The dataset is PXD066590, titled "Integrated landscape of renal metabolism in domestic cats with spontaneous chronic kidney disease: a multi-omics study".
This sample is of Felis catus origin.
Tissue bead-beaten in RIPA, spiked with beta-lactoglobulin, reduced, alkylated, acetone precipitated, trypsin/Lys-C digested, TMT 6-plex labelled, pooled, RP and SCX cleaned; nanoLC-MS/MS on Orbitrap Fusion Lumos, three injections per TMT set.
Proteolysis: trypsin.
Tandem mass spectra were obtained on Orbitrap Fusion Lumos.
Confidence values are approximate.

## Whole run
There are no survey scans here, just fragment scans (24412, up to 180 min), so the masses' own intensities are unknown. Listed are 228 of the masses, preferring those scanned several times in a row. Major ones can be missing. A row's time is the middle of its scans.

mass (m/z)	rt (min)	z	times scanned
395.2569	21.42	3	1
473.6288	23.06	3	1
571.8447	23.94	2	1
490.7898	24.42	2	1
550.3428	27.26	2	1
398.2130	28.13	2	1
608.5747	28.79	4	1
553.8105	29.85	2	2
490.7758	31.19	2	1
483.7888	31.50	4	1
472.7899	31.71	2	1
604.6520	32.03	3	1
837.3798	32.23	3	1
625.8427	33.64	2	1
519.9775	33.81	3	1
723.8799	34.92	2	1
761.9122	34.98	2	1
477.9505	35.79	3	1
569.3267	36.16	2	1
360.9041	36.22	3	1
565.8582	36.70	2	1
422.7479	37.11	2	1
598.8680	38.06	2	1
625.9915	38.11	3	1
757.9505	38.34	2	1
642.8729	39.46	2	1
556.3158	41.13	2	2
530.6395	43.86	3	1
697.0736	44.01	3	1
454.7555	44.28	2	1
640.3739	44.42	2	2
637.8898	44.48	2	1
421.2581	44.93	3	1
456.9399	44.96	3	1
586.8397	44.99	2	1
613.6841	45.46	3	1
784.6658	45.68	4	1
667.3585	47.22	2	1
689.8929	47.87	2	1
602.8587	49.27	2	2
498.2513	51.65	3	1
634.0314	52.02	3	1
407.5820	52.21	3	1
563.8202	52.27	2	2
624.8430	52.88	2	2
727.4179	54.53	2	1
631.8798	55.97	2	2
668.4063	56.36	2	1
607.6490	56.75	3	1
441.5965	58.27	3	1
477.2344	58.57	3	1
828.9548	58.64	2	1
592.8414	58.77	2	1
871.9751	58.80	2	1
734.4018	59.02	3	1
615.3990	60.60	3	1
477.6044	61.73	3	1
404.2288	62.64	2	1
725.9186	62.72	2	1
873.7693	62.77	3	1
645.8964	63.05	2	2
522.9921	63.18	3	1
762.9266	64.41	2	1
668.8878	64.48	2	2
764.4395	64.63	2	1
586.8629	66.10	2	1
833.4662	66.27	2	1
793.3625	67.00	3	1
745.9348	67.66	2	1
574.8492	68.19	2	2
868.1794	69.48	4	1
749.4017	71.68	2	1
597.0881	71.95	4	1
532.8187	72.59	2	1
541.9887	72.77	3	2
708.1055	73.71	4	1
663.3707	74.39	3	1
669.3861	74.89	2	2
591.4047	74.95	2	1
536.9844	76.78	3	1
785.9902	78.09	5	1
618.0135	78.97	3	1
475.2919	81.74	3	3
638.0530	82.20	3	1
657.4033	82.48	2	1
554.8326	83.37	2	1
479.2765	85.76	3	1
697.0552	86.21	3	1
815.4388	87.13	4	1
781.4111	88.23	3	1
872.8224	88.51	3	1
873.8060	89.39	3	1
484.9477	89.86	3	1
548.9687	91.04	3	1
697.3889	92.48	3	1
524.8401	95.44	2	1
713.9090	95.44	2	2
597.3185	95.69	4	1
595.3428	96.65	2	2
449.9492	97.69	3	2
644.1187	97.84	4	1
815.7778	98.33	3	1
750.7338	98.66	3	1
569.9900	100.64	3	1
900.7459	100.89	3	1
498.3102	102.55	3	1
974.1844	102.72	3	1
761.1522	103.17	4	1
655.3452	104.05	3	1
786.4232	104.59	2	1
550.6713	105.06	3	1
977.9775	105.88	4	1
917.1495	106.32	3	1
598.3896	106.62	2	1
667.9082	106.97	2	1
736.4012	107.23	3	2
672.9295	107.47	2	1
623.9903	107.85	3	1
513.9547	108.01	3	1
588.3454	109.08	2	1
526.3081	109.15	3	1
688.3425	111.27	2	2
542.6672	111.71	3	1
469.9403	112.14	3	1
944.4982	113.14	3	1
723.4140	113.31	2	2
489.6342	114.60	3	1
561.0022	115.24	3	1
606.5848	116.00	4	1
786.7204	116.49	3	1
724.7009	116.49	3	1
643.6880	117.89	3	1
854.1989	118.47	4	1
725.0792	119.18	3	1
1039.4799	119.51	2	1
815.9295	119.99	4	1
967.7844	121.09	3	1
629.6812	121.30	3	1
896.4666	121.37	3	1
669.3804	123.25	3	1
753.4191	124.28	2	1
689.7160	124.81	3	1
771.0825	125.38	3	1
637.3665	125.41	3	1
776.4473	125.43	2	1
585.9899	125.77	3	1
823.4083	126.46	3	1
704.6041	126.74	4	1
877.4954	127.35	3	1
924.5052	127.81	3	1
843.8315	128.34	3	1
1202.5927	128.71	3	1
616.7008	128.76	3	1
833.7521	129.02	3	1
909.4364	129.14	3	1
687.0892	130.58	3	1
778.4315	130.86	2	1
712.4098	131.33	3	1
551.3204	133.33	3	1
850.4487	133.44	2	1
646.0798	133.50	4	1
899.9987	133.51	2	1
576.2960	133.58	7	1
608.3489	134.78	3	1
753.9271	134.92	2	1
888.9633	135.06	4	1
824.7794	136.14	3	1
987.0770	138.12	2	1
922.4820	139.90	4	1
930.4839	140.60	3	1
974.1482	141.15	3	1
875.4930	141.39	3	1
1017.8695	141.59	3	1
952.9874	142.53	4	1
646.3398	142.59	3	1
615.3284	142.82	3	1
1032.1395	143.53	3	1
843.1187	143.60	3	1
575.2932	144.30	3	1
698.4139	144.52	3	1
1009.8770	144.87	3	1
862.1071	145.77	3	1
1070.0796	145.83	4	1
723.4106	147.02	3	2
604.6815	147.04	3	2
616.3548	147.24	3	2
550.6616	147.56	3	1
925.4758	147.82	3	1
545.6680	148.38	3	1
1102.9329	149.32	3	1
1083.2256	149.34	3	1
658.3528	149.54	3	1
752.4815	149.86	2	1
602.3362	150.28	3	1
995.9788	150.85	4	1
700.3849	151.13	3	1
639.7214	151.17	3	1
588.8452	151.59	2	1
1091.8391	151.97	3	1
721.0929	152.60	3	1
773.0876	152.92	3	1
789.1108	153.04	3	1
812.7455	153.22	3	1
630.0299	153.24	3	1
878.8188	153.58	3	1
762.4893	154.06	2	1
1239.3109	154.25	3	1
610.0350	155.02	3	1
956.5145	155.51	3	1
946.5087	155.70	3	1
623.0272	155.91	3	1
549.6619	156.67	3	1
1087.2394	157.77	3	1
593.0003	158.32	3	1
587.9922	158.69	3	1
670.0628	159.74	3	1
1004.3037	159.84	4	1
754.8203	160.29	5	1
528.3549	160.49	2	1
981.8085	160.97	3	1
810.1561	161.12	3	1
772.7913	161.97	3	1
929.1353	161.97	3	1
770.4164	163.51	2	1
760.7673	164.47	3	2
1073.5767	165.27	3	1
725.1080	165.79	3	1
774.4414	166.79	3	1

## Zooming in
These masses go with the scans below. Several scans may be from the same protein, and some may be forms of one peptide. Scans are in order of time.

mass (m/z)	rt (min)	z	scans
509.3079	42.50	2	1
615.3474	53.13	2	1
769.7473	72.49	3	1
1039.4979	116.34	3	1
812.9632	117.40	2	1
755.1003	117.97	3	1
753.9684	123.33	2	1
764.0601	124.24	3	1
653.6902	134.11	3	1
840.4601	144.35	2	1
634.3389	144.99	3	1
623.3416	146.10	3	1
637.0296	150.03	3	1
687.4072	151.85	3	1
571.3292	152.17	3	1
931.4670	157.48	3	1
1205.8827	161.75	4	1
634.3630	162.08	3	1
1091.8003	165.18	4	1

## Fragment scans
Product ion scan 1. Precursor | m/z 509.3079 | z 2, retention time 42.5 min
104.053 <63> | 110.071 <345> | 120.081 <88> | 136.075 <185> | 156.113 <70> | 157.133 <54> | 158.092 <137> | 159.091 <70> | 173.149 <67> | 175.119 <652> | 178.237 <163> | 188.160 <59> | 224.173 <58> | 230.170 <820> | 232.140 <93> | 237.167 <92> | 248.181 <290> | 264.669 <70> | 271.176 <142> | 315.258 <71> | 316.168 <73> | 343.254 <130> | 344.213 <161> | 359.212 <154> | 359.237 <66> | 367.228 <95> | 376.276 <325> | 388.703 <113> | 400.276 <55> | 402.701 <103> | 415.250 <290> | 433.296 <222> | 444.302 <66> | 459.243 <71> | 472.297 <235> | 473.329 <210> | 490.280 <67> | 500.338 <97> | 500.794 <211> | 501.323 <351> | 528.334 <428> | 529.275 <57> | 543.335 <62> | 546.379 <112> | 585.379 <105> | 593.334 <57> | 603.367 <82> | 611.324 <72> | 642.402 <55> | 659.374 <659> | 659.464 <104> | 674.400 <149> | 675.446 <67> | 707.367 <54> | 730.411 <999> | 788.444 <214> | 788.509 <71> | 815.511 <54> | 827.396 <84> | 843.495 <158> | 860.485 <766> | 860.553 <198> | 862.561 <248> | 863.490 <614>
Interpreted peaks: y1 175.119, y3 359.237, y4 490.280, y5 603.367, y6 674.400, b1 344.213, b2 415.250, b3 528.334, b4 659.374, b5 730.411, b6 843.495, y1-NH3 158.092, y2-NH3 271.176, a3 500.338, parent-NH3^2 500.794, int AIM 316.168, immonium M 104.053, tag ion 230.170
Likeliest peptide: [TMT6plex]-NAIMAIR 0.99

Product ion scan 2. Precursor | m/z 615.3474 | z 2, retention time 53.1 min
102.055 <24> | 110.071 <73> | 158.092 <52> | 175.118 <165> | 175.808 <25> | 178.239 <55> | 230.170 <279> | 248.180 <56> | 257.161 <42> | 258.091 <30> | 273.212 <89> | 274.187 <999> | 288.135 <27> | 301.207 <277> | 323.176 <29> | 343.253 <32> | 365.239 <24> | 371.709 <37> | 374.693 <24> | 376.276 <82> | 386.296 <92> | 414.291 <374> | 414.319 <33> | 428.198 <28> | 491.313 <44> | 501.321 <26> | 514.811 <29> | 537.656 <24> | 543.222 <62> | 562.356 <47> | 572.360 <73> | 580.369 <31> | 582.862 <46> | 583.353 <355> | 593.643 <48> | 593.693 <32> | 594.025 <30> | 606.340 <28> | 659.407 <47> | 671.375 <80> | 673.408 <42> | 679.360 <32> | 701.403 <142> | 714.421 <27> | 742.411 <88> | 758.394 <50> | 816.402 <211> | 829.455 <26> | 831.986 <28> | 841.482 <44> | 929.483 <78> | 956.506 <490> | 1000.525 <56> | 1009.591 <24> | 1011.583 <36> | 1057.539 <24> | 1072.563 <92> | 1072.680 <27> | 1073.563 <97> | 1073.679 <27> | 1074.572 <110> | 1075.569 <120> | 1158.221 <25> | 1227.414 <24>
Interpreted peaks: y1 175.118, y2 274.187, y7 816.402, y8 929.483, b1 301.207, b2 414.291, b4 671.375, b5 742.411, b6 841.482, b7 956.506, y1-NH3 158.092, y2-NH3 257.161, a1 273.212, a2 386.296, a5 714.421, parent-H2O^2 606.340, int PC[Carbamidomethyl] 258.091, int PC[Carbamidomethyl]AV 428.198, int PC[Carbamidomethyl]AVD 543.222, tag ion 230.170
Likeliest peptide: [TMT6plex]-ALPC[Carbamidomethyl]AVDVR 0.99

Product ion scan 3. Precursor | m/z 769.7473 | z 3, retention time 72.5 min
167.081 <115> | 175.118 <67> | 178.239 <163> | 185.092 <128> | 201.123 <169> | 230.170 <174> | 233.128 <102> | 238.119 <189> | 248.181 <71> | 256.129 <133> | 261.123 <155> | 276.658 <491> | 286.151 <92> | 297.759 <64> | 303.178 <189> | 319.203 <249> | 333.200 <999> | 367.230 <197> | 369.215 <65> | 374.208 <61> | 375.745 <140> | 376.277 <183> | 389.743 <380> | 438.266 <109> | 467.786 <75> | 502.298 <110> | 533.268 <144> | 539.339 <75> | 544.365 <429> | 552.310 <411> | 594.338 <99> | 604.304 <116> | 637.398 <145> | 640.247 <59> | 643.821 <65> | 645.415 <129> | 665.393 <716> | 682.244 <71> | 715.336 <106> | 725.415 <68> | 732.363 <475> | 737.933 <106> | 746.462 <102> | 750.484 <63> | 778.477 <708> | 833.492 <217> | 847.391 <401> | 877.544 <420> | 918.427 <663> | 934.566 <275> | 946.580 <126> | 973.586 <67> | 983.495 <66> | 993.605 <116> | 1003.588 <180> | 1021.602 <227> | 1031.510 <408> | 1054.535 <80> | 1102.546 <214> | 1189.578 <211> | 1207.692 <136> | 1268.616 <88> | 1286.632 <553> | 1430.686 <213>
Interpreted peaks: y1 175.118, y2 303.178, y4 533.268, y5 604.304, y6 732.363, y7 847.391, y8 918.427, y9 1031.510, y10 1102.546, y11 1189.578, y12 1286.632, y12^2 643.821, y14 1430.686, b1 367.230, b2 438.266, b3 552.310, b3^2 276.658, b4 665.393, b4^2 333.200, b5 778.477, b5^2 389.743, b6 877.544, b7 934.566, b7^2 467.786, b8 1021.602, y2-NH3 286.151, y6-NH3 715.336, y12-H2O 1268.616, b8-H2O 1003.588, b8-H2O^2 502.298, b10-H2O^2 594.338, a4 637.398, a5 750.484, a8 993.605, int SP-H2O 167.081, int SP 185.092, int PSA-H2O 238.119, int PSA 256.129, int PSAL 369.215, tag ion 230.170
Likeliest peptide: [TMT6plex]-HANLLVGSPSALADQATEQR 0.99

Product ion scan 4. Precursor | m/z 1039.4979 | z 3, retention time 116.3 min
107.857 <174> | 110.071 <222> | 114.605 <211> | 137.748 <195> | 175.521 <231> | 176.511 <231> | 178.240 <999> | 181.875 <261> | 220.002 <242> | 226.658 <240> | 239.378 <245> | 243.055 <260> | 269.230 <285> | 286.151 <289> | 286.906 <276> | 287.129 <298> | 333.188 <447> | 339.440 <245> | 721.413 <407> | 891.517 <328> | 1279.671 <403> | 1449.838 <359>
Interpreted peaks: y3 333.188, b5 721.413, b7 891.517, b11 1279.671, immonium H 110.071
Likeliest peptide: [TMT6plex]-SIFSGIGSTAEPVSHSTTSDYQWDASR via the M+1 peak 0.60

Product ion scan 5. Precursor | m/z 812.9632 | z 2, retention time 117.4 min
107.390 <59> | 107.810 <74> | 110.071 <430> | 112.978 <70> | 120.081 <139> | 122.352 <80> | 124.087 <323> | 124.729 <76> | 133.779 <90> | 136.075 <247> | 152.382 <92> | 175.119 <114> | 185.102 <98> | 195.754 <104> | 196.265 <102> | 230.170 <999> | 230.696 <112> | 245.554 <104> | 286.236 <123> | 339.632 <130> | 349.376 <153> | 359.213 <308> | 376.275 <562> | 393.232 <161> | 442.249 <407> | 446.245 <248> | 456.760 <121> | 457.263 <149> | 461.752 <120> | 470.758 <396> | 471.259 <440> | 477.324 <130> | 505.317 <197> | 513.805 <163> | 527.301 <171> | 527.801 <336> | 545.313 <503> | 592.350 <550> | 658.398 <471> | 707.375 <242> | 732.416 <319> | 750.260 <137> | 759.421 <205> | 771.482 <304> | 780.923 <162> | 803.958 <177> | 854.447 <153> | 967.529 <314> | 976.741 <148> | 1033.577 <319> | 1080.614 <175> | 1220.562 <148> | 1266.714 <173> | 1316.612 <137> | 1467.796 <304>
Interpreted peaks: y1 376.275, y2 505.317, y3 592.350, y4 707.375, y5 854.447, y6 967.529, y7 1080.614, y9 1266.714, b1 359.213, b2 446.245, b3 545.313, b4 658.398, b5 771.482, b7 1033.577, b3-H2O 527.301, parent-H2O^2 803.958, immonium F 120.081, tag ion 230.170
Likeliest peptide: [TMT6plex]-ESVLLFDSEK[TMT6plex] 0.99

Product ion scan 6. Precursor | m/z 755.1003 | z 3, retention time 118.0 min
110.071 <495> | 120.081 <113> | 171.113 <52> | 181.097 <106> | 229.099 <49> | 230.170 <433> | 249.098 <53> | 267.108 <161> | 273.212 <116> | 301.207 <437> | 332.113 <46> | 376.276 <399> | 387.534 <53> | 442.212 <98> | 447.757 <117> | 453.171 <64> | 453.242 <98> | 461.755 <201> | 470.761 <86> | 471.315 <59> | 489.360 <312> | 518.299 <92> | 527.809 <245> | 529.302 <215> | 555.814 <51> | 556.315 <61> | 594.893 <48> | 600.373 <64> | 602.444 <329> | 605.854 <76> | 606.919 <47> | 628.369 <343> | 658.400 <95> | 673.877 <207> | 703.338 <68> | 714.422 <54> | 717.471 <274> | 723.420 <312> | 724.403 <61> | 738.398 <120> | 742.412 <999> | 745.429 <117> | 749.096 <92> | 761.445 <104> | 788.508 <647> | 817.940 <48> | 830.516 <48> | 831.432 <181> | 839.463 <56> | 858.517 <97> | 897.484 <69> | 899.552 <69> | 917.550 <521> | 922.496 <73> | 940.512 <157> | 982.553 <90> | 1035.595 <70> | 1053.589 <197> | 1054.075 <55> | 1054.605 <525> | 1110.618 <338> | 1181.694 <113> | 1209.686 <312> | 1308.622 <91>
Interpreted peaks: y1 376.276, y2 489.360, y3 602.444, y4 717.471, y5 788.508, y6 917.550, y7 1054.605, y7^2 527.809, y9^2 605.854, y12^2 761.445, b1 301.207, b3 529.302, b4 628.369, b5 742.412, b6 839.463, b7 940.512, b8 1053.589, b9 1110.618, b10 1209.686, b11^2 673.877, b12^2 738.398, b14^2 831.432, b5-H2O 724.403, b7-H2O 922.496, b8-H2O 1035.595, a1 273.212, a4 600.373, a5 714.422, a10 1181.694, parent-H2O^3 749.096, int LG 171.113, int PM 229.099, int HE-H2O 249.098, int HE 267.108, int PMVN 442.212, int HEAD 453.171, immonium H 110.071, tag ion 230.170
Likeliest peptide: [TMT6plex]-APMVNPTLGVHEADLLK[TMT6plex] 0.99

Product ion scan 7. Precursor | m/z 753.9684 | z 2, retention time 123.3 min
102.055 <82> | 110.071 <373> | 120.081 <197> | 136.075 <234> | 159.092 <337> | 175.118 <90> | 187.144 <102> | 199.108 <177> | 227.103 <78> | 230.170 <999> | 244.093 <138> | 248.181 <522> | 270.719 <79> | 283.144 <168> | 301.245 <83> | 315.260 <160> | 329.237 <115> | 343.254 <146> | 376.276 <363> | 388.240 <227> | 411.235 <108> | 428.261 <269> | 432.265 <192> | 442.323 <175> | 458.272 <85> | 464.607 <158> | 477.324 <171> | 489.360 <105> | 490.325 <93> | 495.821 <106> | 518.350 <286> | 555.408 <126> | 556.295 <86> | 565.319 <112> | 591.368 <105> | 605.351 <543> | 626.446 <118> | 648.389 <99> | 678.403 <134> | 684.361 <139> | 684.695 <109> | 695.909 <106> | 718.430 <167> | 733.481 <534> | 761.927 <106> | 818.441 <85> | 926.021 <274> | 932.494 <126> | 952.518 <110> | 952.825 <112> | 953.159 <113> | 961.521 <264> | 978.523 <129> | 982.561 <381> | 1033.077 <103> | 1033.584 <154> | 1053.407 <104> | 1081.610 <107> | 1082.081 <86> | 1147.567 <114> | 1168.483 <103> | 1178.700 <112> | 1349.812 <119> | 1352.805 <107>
Interpreted peaks: y1 376.276, y2 477.324, y8 1178.700, b1 329.237, b2 442.323, b3 555.408, b4 626.446, a1 301.245, immonium E 102.055, immonium F 120.081, tag ion 230.170
Likeliest peptide: [TMT6plex]-VLLAFQETK[TMT6plex] 0.90
Likely also present: [TMT6plex]-IFDLQDWTQEDERDK[TMT6plex]DAAK[TMT6plex], 4+, precursor 753.40. Ions: b2 490.325, y3 518.350, b3 605.351, b4 718.430, b6 961.521

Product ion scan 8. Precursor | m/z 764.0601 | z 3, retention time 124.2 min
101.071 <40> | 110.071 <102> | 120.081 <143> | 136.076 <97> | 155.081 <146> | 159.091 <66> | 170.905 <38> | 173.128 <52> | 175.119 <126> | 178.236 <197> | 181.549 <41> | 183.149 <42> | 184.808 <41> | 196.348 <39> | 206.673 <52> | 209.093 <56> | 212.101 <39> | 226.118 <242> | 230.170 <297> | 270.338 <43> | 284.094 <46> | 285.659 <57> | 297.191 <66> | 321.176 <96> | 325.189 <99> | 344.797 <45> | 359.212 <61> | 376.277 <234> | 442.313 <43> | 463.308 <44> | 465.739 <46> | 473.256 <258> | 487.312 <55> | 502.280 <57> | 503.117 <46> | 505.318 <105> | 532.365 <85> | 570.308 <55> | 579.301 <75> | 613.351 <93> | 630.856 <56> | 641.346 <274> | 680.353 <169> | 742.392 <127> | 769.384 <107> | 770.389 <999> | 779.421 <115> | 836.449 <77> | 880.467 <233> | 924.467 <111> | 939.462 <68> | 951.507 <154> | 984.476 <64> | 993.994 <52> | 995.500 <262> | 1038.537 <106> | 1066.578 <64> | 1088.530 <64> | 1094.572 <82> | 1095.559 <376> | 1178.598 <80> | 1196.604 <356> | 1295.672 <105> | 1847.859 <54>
Interpreted peaks: y1 175.119, y4 579.301, y5 680.353, y6 779.421, y7 880.467, y8 951.507, y9 1038.537, y10 1095.559, y11 1196.604, y12 1295.672, b1 359.212, b2 473.256, b3 570.308, b4 641.346, b5 770.389, b7 924.467, b8 995.500, b9 1094.572, b10-NH3 1178.598, a4 613.351, a5 742.392, a9 1066.578, int PG 155.081, int NP 212.101, int PGA 226.118, int PGAV 325.189, immonium F 120.081, immonium W 159.091, tag ion 230.170
Likeliest peptide: [TMT6plex]-ENPAEPGAVTGSATVTAFWR 0.99

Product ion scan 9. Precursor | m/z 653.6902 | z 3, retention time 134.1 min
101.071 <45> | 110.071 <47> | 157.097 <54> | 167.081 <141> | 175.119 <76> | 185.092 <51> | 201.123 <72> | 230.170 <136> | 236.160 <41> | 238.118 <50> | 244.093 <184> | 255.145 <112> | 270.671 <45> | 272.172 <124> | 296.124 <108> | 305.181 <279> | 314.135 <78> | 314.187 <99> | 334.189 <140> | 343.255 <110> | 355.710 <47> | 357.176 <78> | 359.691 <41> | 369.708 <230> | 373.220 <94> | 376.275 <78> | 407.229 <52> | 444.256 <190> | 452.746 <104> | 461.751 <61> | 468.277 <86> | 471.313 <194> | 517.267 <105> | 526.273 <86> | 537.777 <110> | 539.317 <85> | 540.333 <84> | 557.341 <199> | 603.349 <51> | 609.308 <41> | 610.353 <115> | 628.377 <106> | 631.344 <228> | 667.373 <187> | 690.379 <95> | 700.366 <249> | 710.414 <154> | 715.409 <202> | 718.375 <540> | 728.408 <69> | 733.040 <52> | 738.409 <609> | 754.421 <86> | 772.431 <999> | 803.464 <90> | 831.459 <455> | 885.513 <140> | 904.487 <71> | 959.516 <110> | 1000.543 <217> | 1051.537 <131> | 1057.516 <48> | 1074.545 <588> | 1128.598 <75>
Interpreted peaks: y1 175.119, y2 272.172, y3 373.220, y4 444.256, y5 557.341, y6 628.377, y7 715.409, y8 772.431, y9 885.513, y10 1000.543, y11 1128.598, b1 343.255, b2 471.313, b3 631.344, b4 718.375, b5 831.459, b6 959.516, b7 1074.545, y2-NH3 255.145, y8-H2O 754.421, b4-H2O 700.366, b7-NH3 1057.516, a3 603.349, a4 690.379, a5 803.464, int SL 201.123, int QD 244.093, int LQD 357.176, immonium Q 101.071, tag ion 230.170
Likeliest peptide: [TMT6plex]-IQC[Carbamidomethyl]SLQDIGSALATPR 0.99

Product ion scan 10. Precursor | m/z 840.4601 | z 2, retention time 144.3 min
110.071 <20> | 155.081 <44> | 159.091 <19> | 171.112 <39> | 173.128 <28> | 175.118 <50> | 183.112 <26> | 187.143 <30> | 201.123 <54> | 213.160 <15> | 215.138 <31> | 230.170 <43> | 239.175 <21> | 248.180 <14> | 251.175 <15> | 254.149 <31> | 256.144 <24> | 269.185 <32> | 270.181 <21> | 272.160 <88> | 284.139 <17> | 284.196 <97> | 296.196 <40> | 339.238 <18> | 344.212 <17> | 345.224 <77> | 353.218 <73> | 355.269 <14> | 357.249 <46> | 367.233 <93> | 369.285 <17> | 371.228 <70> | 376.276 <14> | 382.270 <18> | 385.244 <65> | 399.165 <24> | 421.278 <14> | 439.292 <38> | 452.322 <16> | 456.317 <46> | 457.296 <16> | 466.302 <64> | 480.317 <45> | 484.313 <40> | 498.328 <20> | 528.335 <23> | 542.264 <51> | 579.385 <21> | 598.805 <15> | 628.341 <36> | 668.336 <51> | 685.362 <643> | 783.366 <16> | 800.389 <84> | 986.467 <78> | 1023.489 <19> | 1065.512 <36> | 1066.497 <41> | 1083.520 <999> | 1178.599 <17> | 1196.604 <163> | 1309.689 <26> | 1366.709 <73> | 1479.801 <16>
Interpreted peaks: y1 175.118, y3 345.224, y6 628.341, y7 685.362, y8 800.389, y9 986.467, y10 1083.520, y10^2 542.264, y11 1196.604, y11^2 598.805, y12 1309.689, y13 1366.709, y14 1479.801, b2 201.123, b4 371.228, b5 484.313, y7-NH3 668.336, y8-NH3 783.366, y10-H2O 1065.512, y10-NH3 1066.497, y11-H2O 1178.599, b2-H2O 183.112, b3-H2O 296.196, b4-H2O 353.218, b5-H2O 466.302, b6-H2O 579.385, a2 173.128, a5 456.317, int GP 155.081, int IG 171.112, int TI-CO 187.143, int TI 215.138, int TIG-H2O 254.149, int PW-CO 256.144, int TIG 272.160, int PW 284.139, int IGL 284.196, int TIGL 385.244, int PWD 399.165, immonium W 159.091
Likeliest peptide: VTIGLLPWDGPGEGLR 0.99

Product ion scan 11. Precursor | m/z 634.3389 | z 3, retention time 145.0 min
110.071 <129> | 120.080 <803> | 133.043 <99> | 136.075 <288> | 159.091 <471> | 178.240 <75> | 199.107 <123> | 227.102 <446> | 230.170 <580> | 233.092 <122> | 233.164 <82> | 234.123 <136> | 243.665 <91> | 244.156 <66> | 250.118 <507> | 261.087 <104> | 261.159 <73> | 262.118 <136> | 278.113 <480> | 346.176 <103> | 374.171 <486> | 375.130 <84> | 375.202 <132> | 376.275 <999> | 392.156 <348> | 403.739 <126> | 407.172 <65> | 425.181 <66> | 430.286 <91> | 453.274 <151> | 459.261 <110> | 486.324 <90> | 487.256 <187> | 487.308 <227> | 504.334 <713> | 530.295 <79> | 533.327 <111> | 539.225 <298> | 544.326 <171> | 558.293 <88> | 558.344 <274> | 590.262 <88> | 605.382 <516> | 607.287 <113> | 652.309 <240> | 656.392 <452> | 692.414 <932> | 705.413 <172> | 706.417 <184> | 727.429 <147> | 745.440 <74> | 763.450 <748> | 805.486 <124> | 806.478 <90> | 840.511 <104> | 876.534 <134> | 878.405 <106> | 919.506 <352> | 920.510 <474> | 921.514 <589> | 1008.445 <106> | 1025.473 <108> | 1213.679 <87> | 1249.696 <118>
Interpreted peaks: y1 376.275, y2 504.334, y3 605.382, y4 692.414, y5 763.450, y6 876.534, y9 1249.696, b2 278.113, b3 392.156, b4 539.225, b5 652.309, b7 878.405, b8 1025.473, y2-H2O 486.324, y2-NH3 487.308, y2-NH3^2 244.156, y5-H2O 745.440, b2-NH3 261.087, b3-NH3 375.130, b8-NH3 1008.445, a2 250.118, int PE-CO 199.107, int PE 227.102, int FL-CO 233.164, int NF-CO 234.123, int FL 261.159, int NF 262.118, int PEF 374.171, int NFL 375.202, int YNF 425.181, int FLPE 487.256, int PEFLA 558.293, immonium F 120.080, immonium Y 136.075, tag ion 230.170
Likeliest peptide: NYNFLPEFLASTQK[TMT6plex] 0.99

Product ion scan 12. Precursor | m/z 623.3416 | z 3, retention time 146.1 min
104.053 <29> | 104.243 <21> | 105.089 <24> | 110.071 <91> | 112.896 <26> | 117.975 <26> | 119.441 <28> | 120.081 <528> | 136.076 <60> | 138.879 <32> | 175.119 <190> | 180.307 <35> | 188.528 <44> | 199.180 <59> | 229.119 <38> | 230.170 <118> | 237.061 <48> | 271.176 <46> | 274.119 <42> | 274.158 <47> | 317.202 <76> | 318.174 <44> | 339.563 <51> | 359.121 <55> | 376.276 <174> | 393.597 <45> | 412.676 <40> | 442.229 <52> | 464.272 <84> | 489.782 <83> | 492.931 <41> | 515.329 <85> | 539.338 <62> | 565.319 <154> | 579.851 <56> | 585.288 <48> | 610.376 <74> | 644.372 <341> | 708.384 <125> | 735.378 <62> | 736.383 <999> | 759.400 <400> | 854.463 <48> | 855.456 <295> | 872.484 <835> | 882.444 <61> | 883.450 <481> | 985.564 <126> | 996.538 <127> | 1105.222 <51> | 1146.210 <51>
Interpreted peaks: y1 175.119, y4 515.329, y5 644.372, y6 759.400, y7 872.484, y8 985.564, b1 317.202, b2 464.272, b3 565.319, b5 736.383, b6 883.450, b7 996.538, y2-NH3 271.176, y7-NH3 855.456, a5 708.384, int ID 229.119, int DEN 359.121, immonium F 120.081, tag ion 230.170
Likeliest peptide: [TMT6plex]-SFTGNFIIDENILR 0.99

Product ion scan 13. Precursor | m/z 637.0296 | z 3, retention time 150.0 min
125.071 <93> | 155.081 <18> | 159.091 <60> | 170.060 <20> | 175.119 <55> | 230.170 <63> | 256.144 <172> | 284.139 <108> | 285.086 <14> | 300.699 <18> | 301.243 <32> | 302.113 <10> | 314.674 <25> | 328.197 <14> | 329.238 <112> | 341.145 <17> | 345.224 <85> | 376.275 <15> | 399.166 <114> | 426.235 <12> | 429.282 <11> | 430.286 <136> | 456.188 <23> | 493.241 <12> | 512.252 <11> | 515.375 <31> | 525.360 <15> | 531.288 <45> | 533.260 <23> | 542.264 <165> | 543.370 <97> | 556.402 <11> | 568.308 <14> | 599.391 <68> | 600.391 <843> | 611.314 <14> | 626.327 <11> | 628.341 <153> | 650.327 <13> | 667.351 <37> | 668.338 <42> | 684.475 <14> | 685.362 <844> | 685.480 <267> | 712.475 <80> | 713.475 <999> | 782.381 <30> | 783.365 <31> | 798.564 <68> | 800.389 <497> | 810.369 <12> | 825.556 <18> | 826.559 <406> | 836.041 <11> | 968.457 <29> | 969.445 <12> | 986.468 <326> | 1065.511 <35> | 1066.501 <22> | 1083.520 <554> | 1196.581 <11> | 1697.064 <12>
Against scan 10, the neutral mass is about 229.16 Da heavier. Recurring here: that scan's y1, y3, y6, y7, y8, y9, y10 and y10^2. Moved by the same mass: scan 10's b2 to 430.286, b4 to 600.391, b5 to 713.475.
Interpreted peaks: y1 175.119, y3 345.224, y5 531.288, y6 628.341, y6^2 314.674, y7 685.362, y8 800.389, y9 986.468, y10 1083.520, y10^2 542.264, b1 329.238, b2 430.286, b3 543.370, b4 600.391, b5 713.475, b6 826.559, y3-NH3 328.197, y6-NH3 611.314, y7-H2O 667.351, y7-NH3 668.338, y8-H2O 782.381, y8-NH3 783.365, y9-H2O 968.457, y9-NH3 969.445, y10-H2O 1065.511, y10-NH3 1066.501, y10-H2O^2 533.260, b3-H2O 525.360, a1 301.243, a3 515.375, a5 685.480, a6 798.564, int GP 155.081, int PW-CO 256.144, int PW 284.139, int WD 302.113, int GPGE 341.145, int PWD 399.166, int PWDG 456.188, int LPWD 512.252, immonium W 159.091, tag ion 230.170
Likeliest peptide: [TMT6plex]-VTIGLLPWDGPGEGLR 0.99

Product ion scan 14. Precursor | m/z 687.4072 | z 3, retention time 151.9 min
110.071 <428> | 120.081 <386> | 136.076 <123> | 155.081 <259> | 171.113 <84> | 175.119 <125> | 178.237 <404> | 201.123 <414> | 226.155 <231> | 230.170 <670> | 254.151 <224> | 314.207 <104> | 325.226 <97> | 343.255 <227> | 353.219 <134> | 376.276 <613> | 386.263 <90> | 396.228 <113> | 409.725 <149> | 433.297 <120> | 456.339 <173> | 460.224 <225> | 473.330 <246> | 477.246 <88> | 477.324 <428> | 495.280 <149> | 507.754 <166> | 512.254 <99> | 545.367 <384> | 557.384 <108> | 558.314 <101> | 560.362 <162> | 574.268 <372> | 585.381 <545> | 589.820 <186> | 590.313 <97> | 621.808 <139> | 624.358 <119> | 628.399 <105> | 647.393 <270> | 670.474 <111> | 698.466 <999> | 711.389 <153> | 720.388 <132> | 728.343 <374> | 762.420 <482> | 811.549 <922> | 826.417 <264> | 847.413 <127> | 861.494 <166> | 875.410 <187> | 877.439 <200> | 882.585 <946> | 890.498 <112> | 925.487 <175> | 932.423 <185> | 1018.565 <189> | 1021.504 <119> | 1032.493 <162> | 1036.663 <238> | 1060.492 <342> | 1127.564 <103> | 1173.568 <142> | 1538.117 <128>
Interpreted peaks: y1 376.276, y2 477.324, y3 624.358, y4 711.389, y5 826.417, y6 925.487, y9^2 589.820, b1 343.255, b2 456.339, b3 585.381, b4 698.466, b5 811.549, b6 882.585, b8 1036.663, y3-CH4SO 560.362, y4-CH4SO 647.393, y5-CH4SO 762.420, y6-CH4SO 861.494, a3 557.384, a4 670.474, int PGV 254.151, int PGVV 353.219, tag ion 230.170
Likeliest peptide: [TMT6plex]-ILELLAPGVVDSM[Oxidation]TK[TMT6plex] 0.99

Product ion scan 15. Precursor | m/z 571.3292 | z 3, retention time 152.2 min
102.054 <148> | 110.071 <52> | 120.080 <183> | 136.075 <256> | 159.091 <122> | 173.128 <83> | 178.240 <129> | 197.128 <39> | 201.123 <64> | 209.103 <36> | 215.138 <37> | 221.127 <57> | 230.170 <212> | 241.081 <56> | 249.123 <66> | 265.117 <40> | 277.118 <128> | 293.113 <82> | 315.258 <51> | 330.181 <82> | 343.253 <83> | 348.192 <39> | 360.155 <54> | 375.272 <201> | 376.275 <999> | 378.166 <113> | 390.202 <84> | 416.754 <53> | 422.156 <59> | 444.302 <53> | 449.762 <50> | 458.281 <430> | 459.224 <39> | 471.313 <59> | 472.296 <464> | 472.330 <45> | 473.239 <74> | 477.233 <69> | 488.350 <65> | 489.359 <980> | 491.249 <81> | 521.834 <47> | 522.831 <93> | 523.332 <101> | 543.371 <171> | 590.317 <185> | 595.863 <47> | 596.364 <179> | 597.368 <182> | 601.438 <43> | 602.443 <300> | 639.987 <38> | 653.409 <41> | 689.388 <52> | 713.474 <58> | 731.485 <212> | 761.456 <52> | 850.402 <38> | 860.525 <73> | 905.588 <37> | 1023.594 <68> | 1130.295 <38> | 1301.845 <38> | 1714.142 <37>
Interpreted peaks: y1 376.275, y2 489.359, y3 602.443, y4 731.485, y5 860.525, y6 1023.594, b2 201.123, b3 348.192, b4 477.233, b5 590.317, b6 689.388, y2-NH3 472.330, y4-H2O 713.474, b3-H2O 330.181, b4-H2O 459.224, a2 173.128, int TF-CO 221.127, int TF 249.123, int YE-CO 265.117, int FE 277.118, int YE 293.113, int TFE-H2O 360.155, int TFE 378.166, int FEL 390.202, int YEE 422.156, int TFEL 491.249, immonium E 102.054, immonium F 120.080, immonium Y 136.075, tag ion 230.170
Likeliest peptide: VTFELVYEELLK[TMT6plex] 0.99

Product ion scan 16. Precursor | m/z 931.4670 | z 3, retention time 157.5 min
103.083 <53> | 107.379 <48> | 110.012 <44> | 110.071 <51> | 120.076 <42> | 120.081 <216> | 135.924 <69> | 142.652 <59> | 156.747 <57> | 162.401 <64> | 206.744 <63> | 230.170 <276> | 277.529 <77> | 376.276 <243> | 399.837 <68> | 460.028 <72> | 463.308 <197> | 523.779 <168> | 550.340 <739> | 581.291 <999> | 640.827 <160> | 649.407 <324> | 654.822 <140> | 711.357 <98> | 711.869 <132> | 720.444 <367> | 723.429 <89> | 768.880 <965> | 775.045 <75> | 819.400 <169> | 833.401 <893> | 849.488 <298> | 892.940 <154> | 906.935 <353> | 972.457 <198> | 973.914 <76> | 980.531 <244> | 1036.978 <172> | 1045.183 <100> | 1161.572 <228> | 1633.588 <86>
Interpreted peaks: y1 376.276, y2 463.308, y3 550.340, y4 649.407, y5 720.444, y6 849.488, y7 980.531, b7^2 523.779, b8 1161.572, b8^2 581.291, b9^2 654.822, b11^2 768.880, b12^2 833.401, b13^2 906.935, b14^2 972.457, b15^2 1036.978, immonium F 120.081, tag ion 230.170
Likeliest peptide: [TMT6plex]-VRGPEYDDFLDEFMEAVSSK[TMT6plex] 0.99

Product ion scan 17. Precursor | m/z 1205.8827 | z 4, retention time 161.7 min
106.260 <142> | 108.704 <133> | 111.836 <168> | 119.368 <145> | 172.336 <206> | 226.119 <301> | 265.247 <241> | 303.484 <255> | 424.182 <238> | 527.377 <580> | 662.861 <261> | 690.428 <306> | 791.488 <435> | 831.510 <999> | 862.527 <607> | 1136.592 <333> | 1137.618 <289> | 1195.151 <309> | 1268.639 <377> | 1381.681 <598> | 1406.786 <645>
Interpreted peaks: y7 831.510, y18^2 1137.618, y19^2 1195.151, b3 527.377, b5 791.488, b6 862.527, b9 1136.592, b11 1381.681, int PQ 226.119
Likeliest peptide: [TMT6plex]-LALYTAC[Carbamidomethyl]GGMNPQEC[Carbamidomethyl]LPVILDVGTENEDLLK[TMT6plex]DPLYIGLR via the M+1 peak 0.50 or [TMT6plex]-LALYTAC[Carbamidomethyl]GGMNPQEC[Carbamidomethyl]LPVILDVGTEN[Deamidated]EDLLK[TMT6plex]DPLYIGLR 0.05

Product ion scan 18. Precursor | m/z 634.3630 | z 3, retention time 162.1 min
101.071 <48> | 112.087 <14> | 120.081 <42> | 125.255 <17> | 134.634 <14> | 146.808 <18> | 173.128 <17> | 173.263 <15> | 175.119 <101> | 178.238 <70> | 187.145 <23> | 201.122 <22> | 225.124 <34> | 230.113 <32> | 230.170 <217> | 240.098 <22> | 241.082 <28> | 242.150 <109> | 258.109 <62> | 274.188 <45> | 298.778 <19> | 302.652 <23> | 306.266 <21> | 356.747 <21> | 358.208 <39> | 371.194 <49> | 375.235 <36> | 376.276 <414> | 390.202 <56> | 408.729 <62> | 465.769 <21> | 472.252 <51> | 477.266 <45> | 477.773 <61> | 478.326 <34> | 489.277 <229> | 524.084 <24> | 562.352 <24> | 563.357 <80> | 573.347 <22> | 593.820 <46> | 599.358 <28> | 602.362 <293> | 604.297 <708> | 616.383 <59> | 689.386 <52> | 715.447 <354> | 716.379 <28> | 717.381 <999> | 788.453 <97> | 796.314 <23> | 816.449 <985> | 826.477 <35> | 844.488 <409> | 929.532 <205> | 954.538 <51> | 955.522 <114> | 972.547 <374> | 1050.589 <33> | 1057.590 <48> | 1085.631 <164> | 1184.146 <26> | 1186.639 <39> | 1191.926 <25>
Interpreted peaks: y1 175.119, y2 274.188, y3 375.235, y5 602.362, y6 715.447, y7 844.488, y8 972.547, y9 1085.631, b1 390.202, b3 604.297, b4 717.381, b5 816.449, b6 929.532, b7 1057.590, b8 1186.639, y3-NH3 358.208, y4-NH3 472.252, y7-H2O 826.477, y8-H2O 954.538, y8-NH3 955.522, y8-H2O^2 477.773, a4 689.386, a5 788.453, int TV-CO 173.128, int TV 201.122, int QE-CO 230.113, int QE-H2O 240.098, int IQ 242.150, int QE 258.109, int IQE 371.194, immonium Q 101.071, immonium R-NH3 112.087, tag ion 230.170
Likeliest peptide: [TMT6plex]-C[Carbamidomethyl]VDLVIQELINTVR 0.99

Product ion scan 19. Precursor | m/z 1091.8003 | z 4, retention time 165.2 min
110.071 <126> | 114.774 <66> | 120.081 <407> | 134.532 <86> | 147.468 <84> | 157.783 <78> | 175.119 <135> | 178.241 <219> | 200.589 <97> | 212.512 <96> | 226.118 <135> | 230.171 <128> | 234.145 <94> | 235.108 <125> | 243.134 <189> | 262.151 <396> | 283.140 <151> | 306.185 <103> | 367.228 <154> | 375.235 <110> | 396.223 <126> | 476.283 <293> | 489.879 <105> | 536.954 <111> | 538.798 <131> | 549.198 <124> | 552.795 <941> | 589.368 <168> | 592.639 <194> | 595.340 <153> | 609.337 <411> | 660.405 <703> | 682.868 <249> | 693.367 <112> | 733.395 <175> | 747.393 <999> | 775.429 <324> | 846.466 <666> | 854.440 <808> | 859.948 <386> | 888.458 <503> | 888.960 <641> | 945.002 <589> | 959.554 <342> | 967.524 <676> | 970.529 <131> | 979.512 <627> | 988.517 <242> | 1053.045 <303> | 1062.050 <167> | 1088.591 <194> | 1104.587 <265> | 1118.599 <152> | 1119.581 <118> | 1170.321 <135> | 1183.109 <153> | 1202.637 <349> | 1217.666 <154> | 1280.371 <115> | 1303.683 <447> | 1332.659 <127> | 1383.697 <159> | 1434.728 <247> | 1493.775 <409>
Interpreted peaks: y1 175.119, y2 262.151, y3 375.235, y4 476.283, y5 589.368, y6 660.405, y7 775.429, y8 846.466, y9 959.554, y10 1088.591, y11 1202.637, y12 1303.683, y13 1434.728, b1 367.228, b5 854.440, b6 967.524, b7 1104.587, b7^2 552.795, b8 1217.666, b8^2 609.337, b9^2 682.868, b10 1493.775, b10^2 747.393, b12^2 859.948, b13^2 888.458, b13^3 592.639, b14^2 945.002, b15^2 988.517, b16^2 1062.050, b17^2 1118.599, b18^2 1183.109, b15-H2O^2 979.512, b16-H2O^2 1053.045, b21-H2O^2 1332.659, b22-NH3^2 1383.697, int PQ 226.118, int SF 235.108, int LE 243.134, int PQG 283.140, int PQGI 396.223, immonium H 110.071, immonium F 120.081, tag ion 230.171, b13^2 M+1 888.960
Likeliest peptide: [TMT6plex]-HLQMDIHIFEPQGISFLETESTFMTNELADALTISR 0.99

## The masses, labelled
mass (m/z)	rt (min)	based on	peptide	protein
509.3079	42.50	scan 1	[TMT6plex]-NAIMAIR	IDH3G
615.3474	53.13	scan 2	[TMT6plex]-ALPC[Carbamidomethyl]AVDVR	HSDL2
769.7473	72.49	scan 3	[TMT6plex]-HANLLVGSPSALADQATEQR	Aspartate dehydrogenase domain-containing protein (A0ABI8AL06)
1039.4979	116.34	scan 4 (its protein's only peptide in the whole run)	[TMT6plex]-SIFSGIGSTAEPVSHSTTSDYQWDASR via the M+1 peak (uncertain)	MTDH, if the peptide is right (rests on one peptide)
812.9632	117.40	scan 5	[TMT6plex]-ESVLLFDSEK[TMT6plex]	ERAP1
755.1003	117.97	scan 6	[TMT6plex]-APMVNPTLGVHEADLLK[TMT6plex]	NNT
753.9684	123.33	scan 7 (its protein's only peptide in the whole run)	[TMT6plex]-VLLAFQETK[TMT6plex]	C4BPB (rests on one peptide)
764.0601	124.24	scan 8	[TMT6plex]-ENPAEPGAVTGSATVTAFWR	Aspartate dehydrogenase domain-containing protein (A0ABI8AL06)
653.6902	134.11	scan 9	[TMT6plex]-IQC[Carbamidomethyl]SLQDIGSALATPR	MMAB
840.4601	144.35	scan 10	VTIGLLPWDGPGEGLR	ITIH4
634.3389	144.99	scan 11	NYNFLPEFLASTQK[TMT6plex]	SERPINB1
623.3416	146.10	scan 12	[TMT6plex]-SFTGNFIIDENILR	HSDL2
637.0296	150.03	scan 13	[TMT6plex]-VTIGLLPWDGPGEGLR	ITIH4
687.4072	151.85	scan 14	[TMT6plex]-ILELLAPGVVDSM[Oxidation]TK[TMT6plex]	SERPINB1
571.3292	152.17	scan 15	VTFELVYEELLK[TMT6plex]	ITIH4
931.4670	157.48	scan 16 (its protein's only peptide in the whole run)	[TMT6plex]-VRGPEYDDFLDEFMEAVSSK[TMT6plex]	ME1 (rests on one peptide)
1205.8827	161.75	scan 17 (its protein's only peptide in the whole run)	[TMT6plex]-LALYTAC[Carbamidomethyl]GGMNPQEC[Carbamidomethyl]LPVILDVGTENEDLLK[TMT6plex]DPLYIGLR via the M+1 peak (uncertain)	ME1, if the peptide is right (rests on one peptide)
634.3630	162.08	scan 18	[TMT6plex]-C[Carbamidomethyl]VDLVIQELINTVR	DNM2
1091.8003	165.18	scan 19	[TMT6plex]-HLQMDIHIFEPQGISFLETESTFMTNELADALTISR	ITIH4

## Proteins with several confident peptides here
- Scans 2 and 12: 2 peptides of Hydroxysteroid dehydrogenase-like protein 2 (HSDL2, A0ABI7WY11). These scans cover residues 68-76 and 237-250 of its 418 residues.
- Scans 3 and 8: 2 peptides of Aspartate dehydrogenase domain-containing protein (A0ABI8AL06). These scans cover residues 120-139 and 277-296 of its 313 residues.
- Scans 10, 13, 15 and 19: 3 peptides of Inter-alpha-trypsin inhibitor heavy chain 4 (ITIH4, A0ABI7XZM6). These scans cover residues 195-206, 226-261 and 901-916 of its 988 residues.
- Scans 11 and 14: 2 peptides of Serpin domain-containing protein (SERPINB1, A0ABI7ZJH1). These scans cover residues 173-186 and 220-234 of its 469 residues.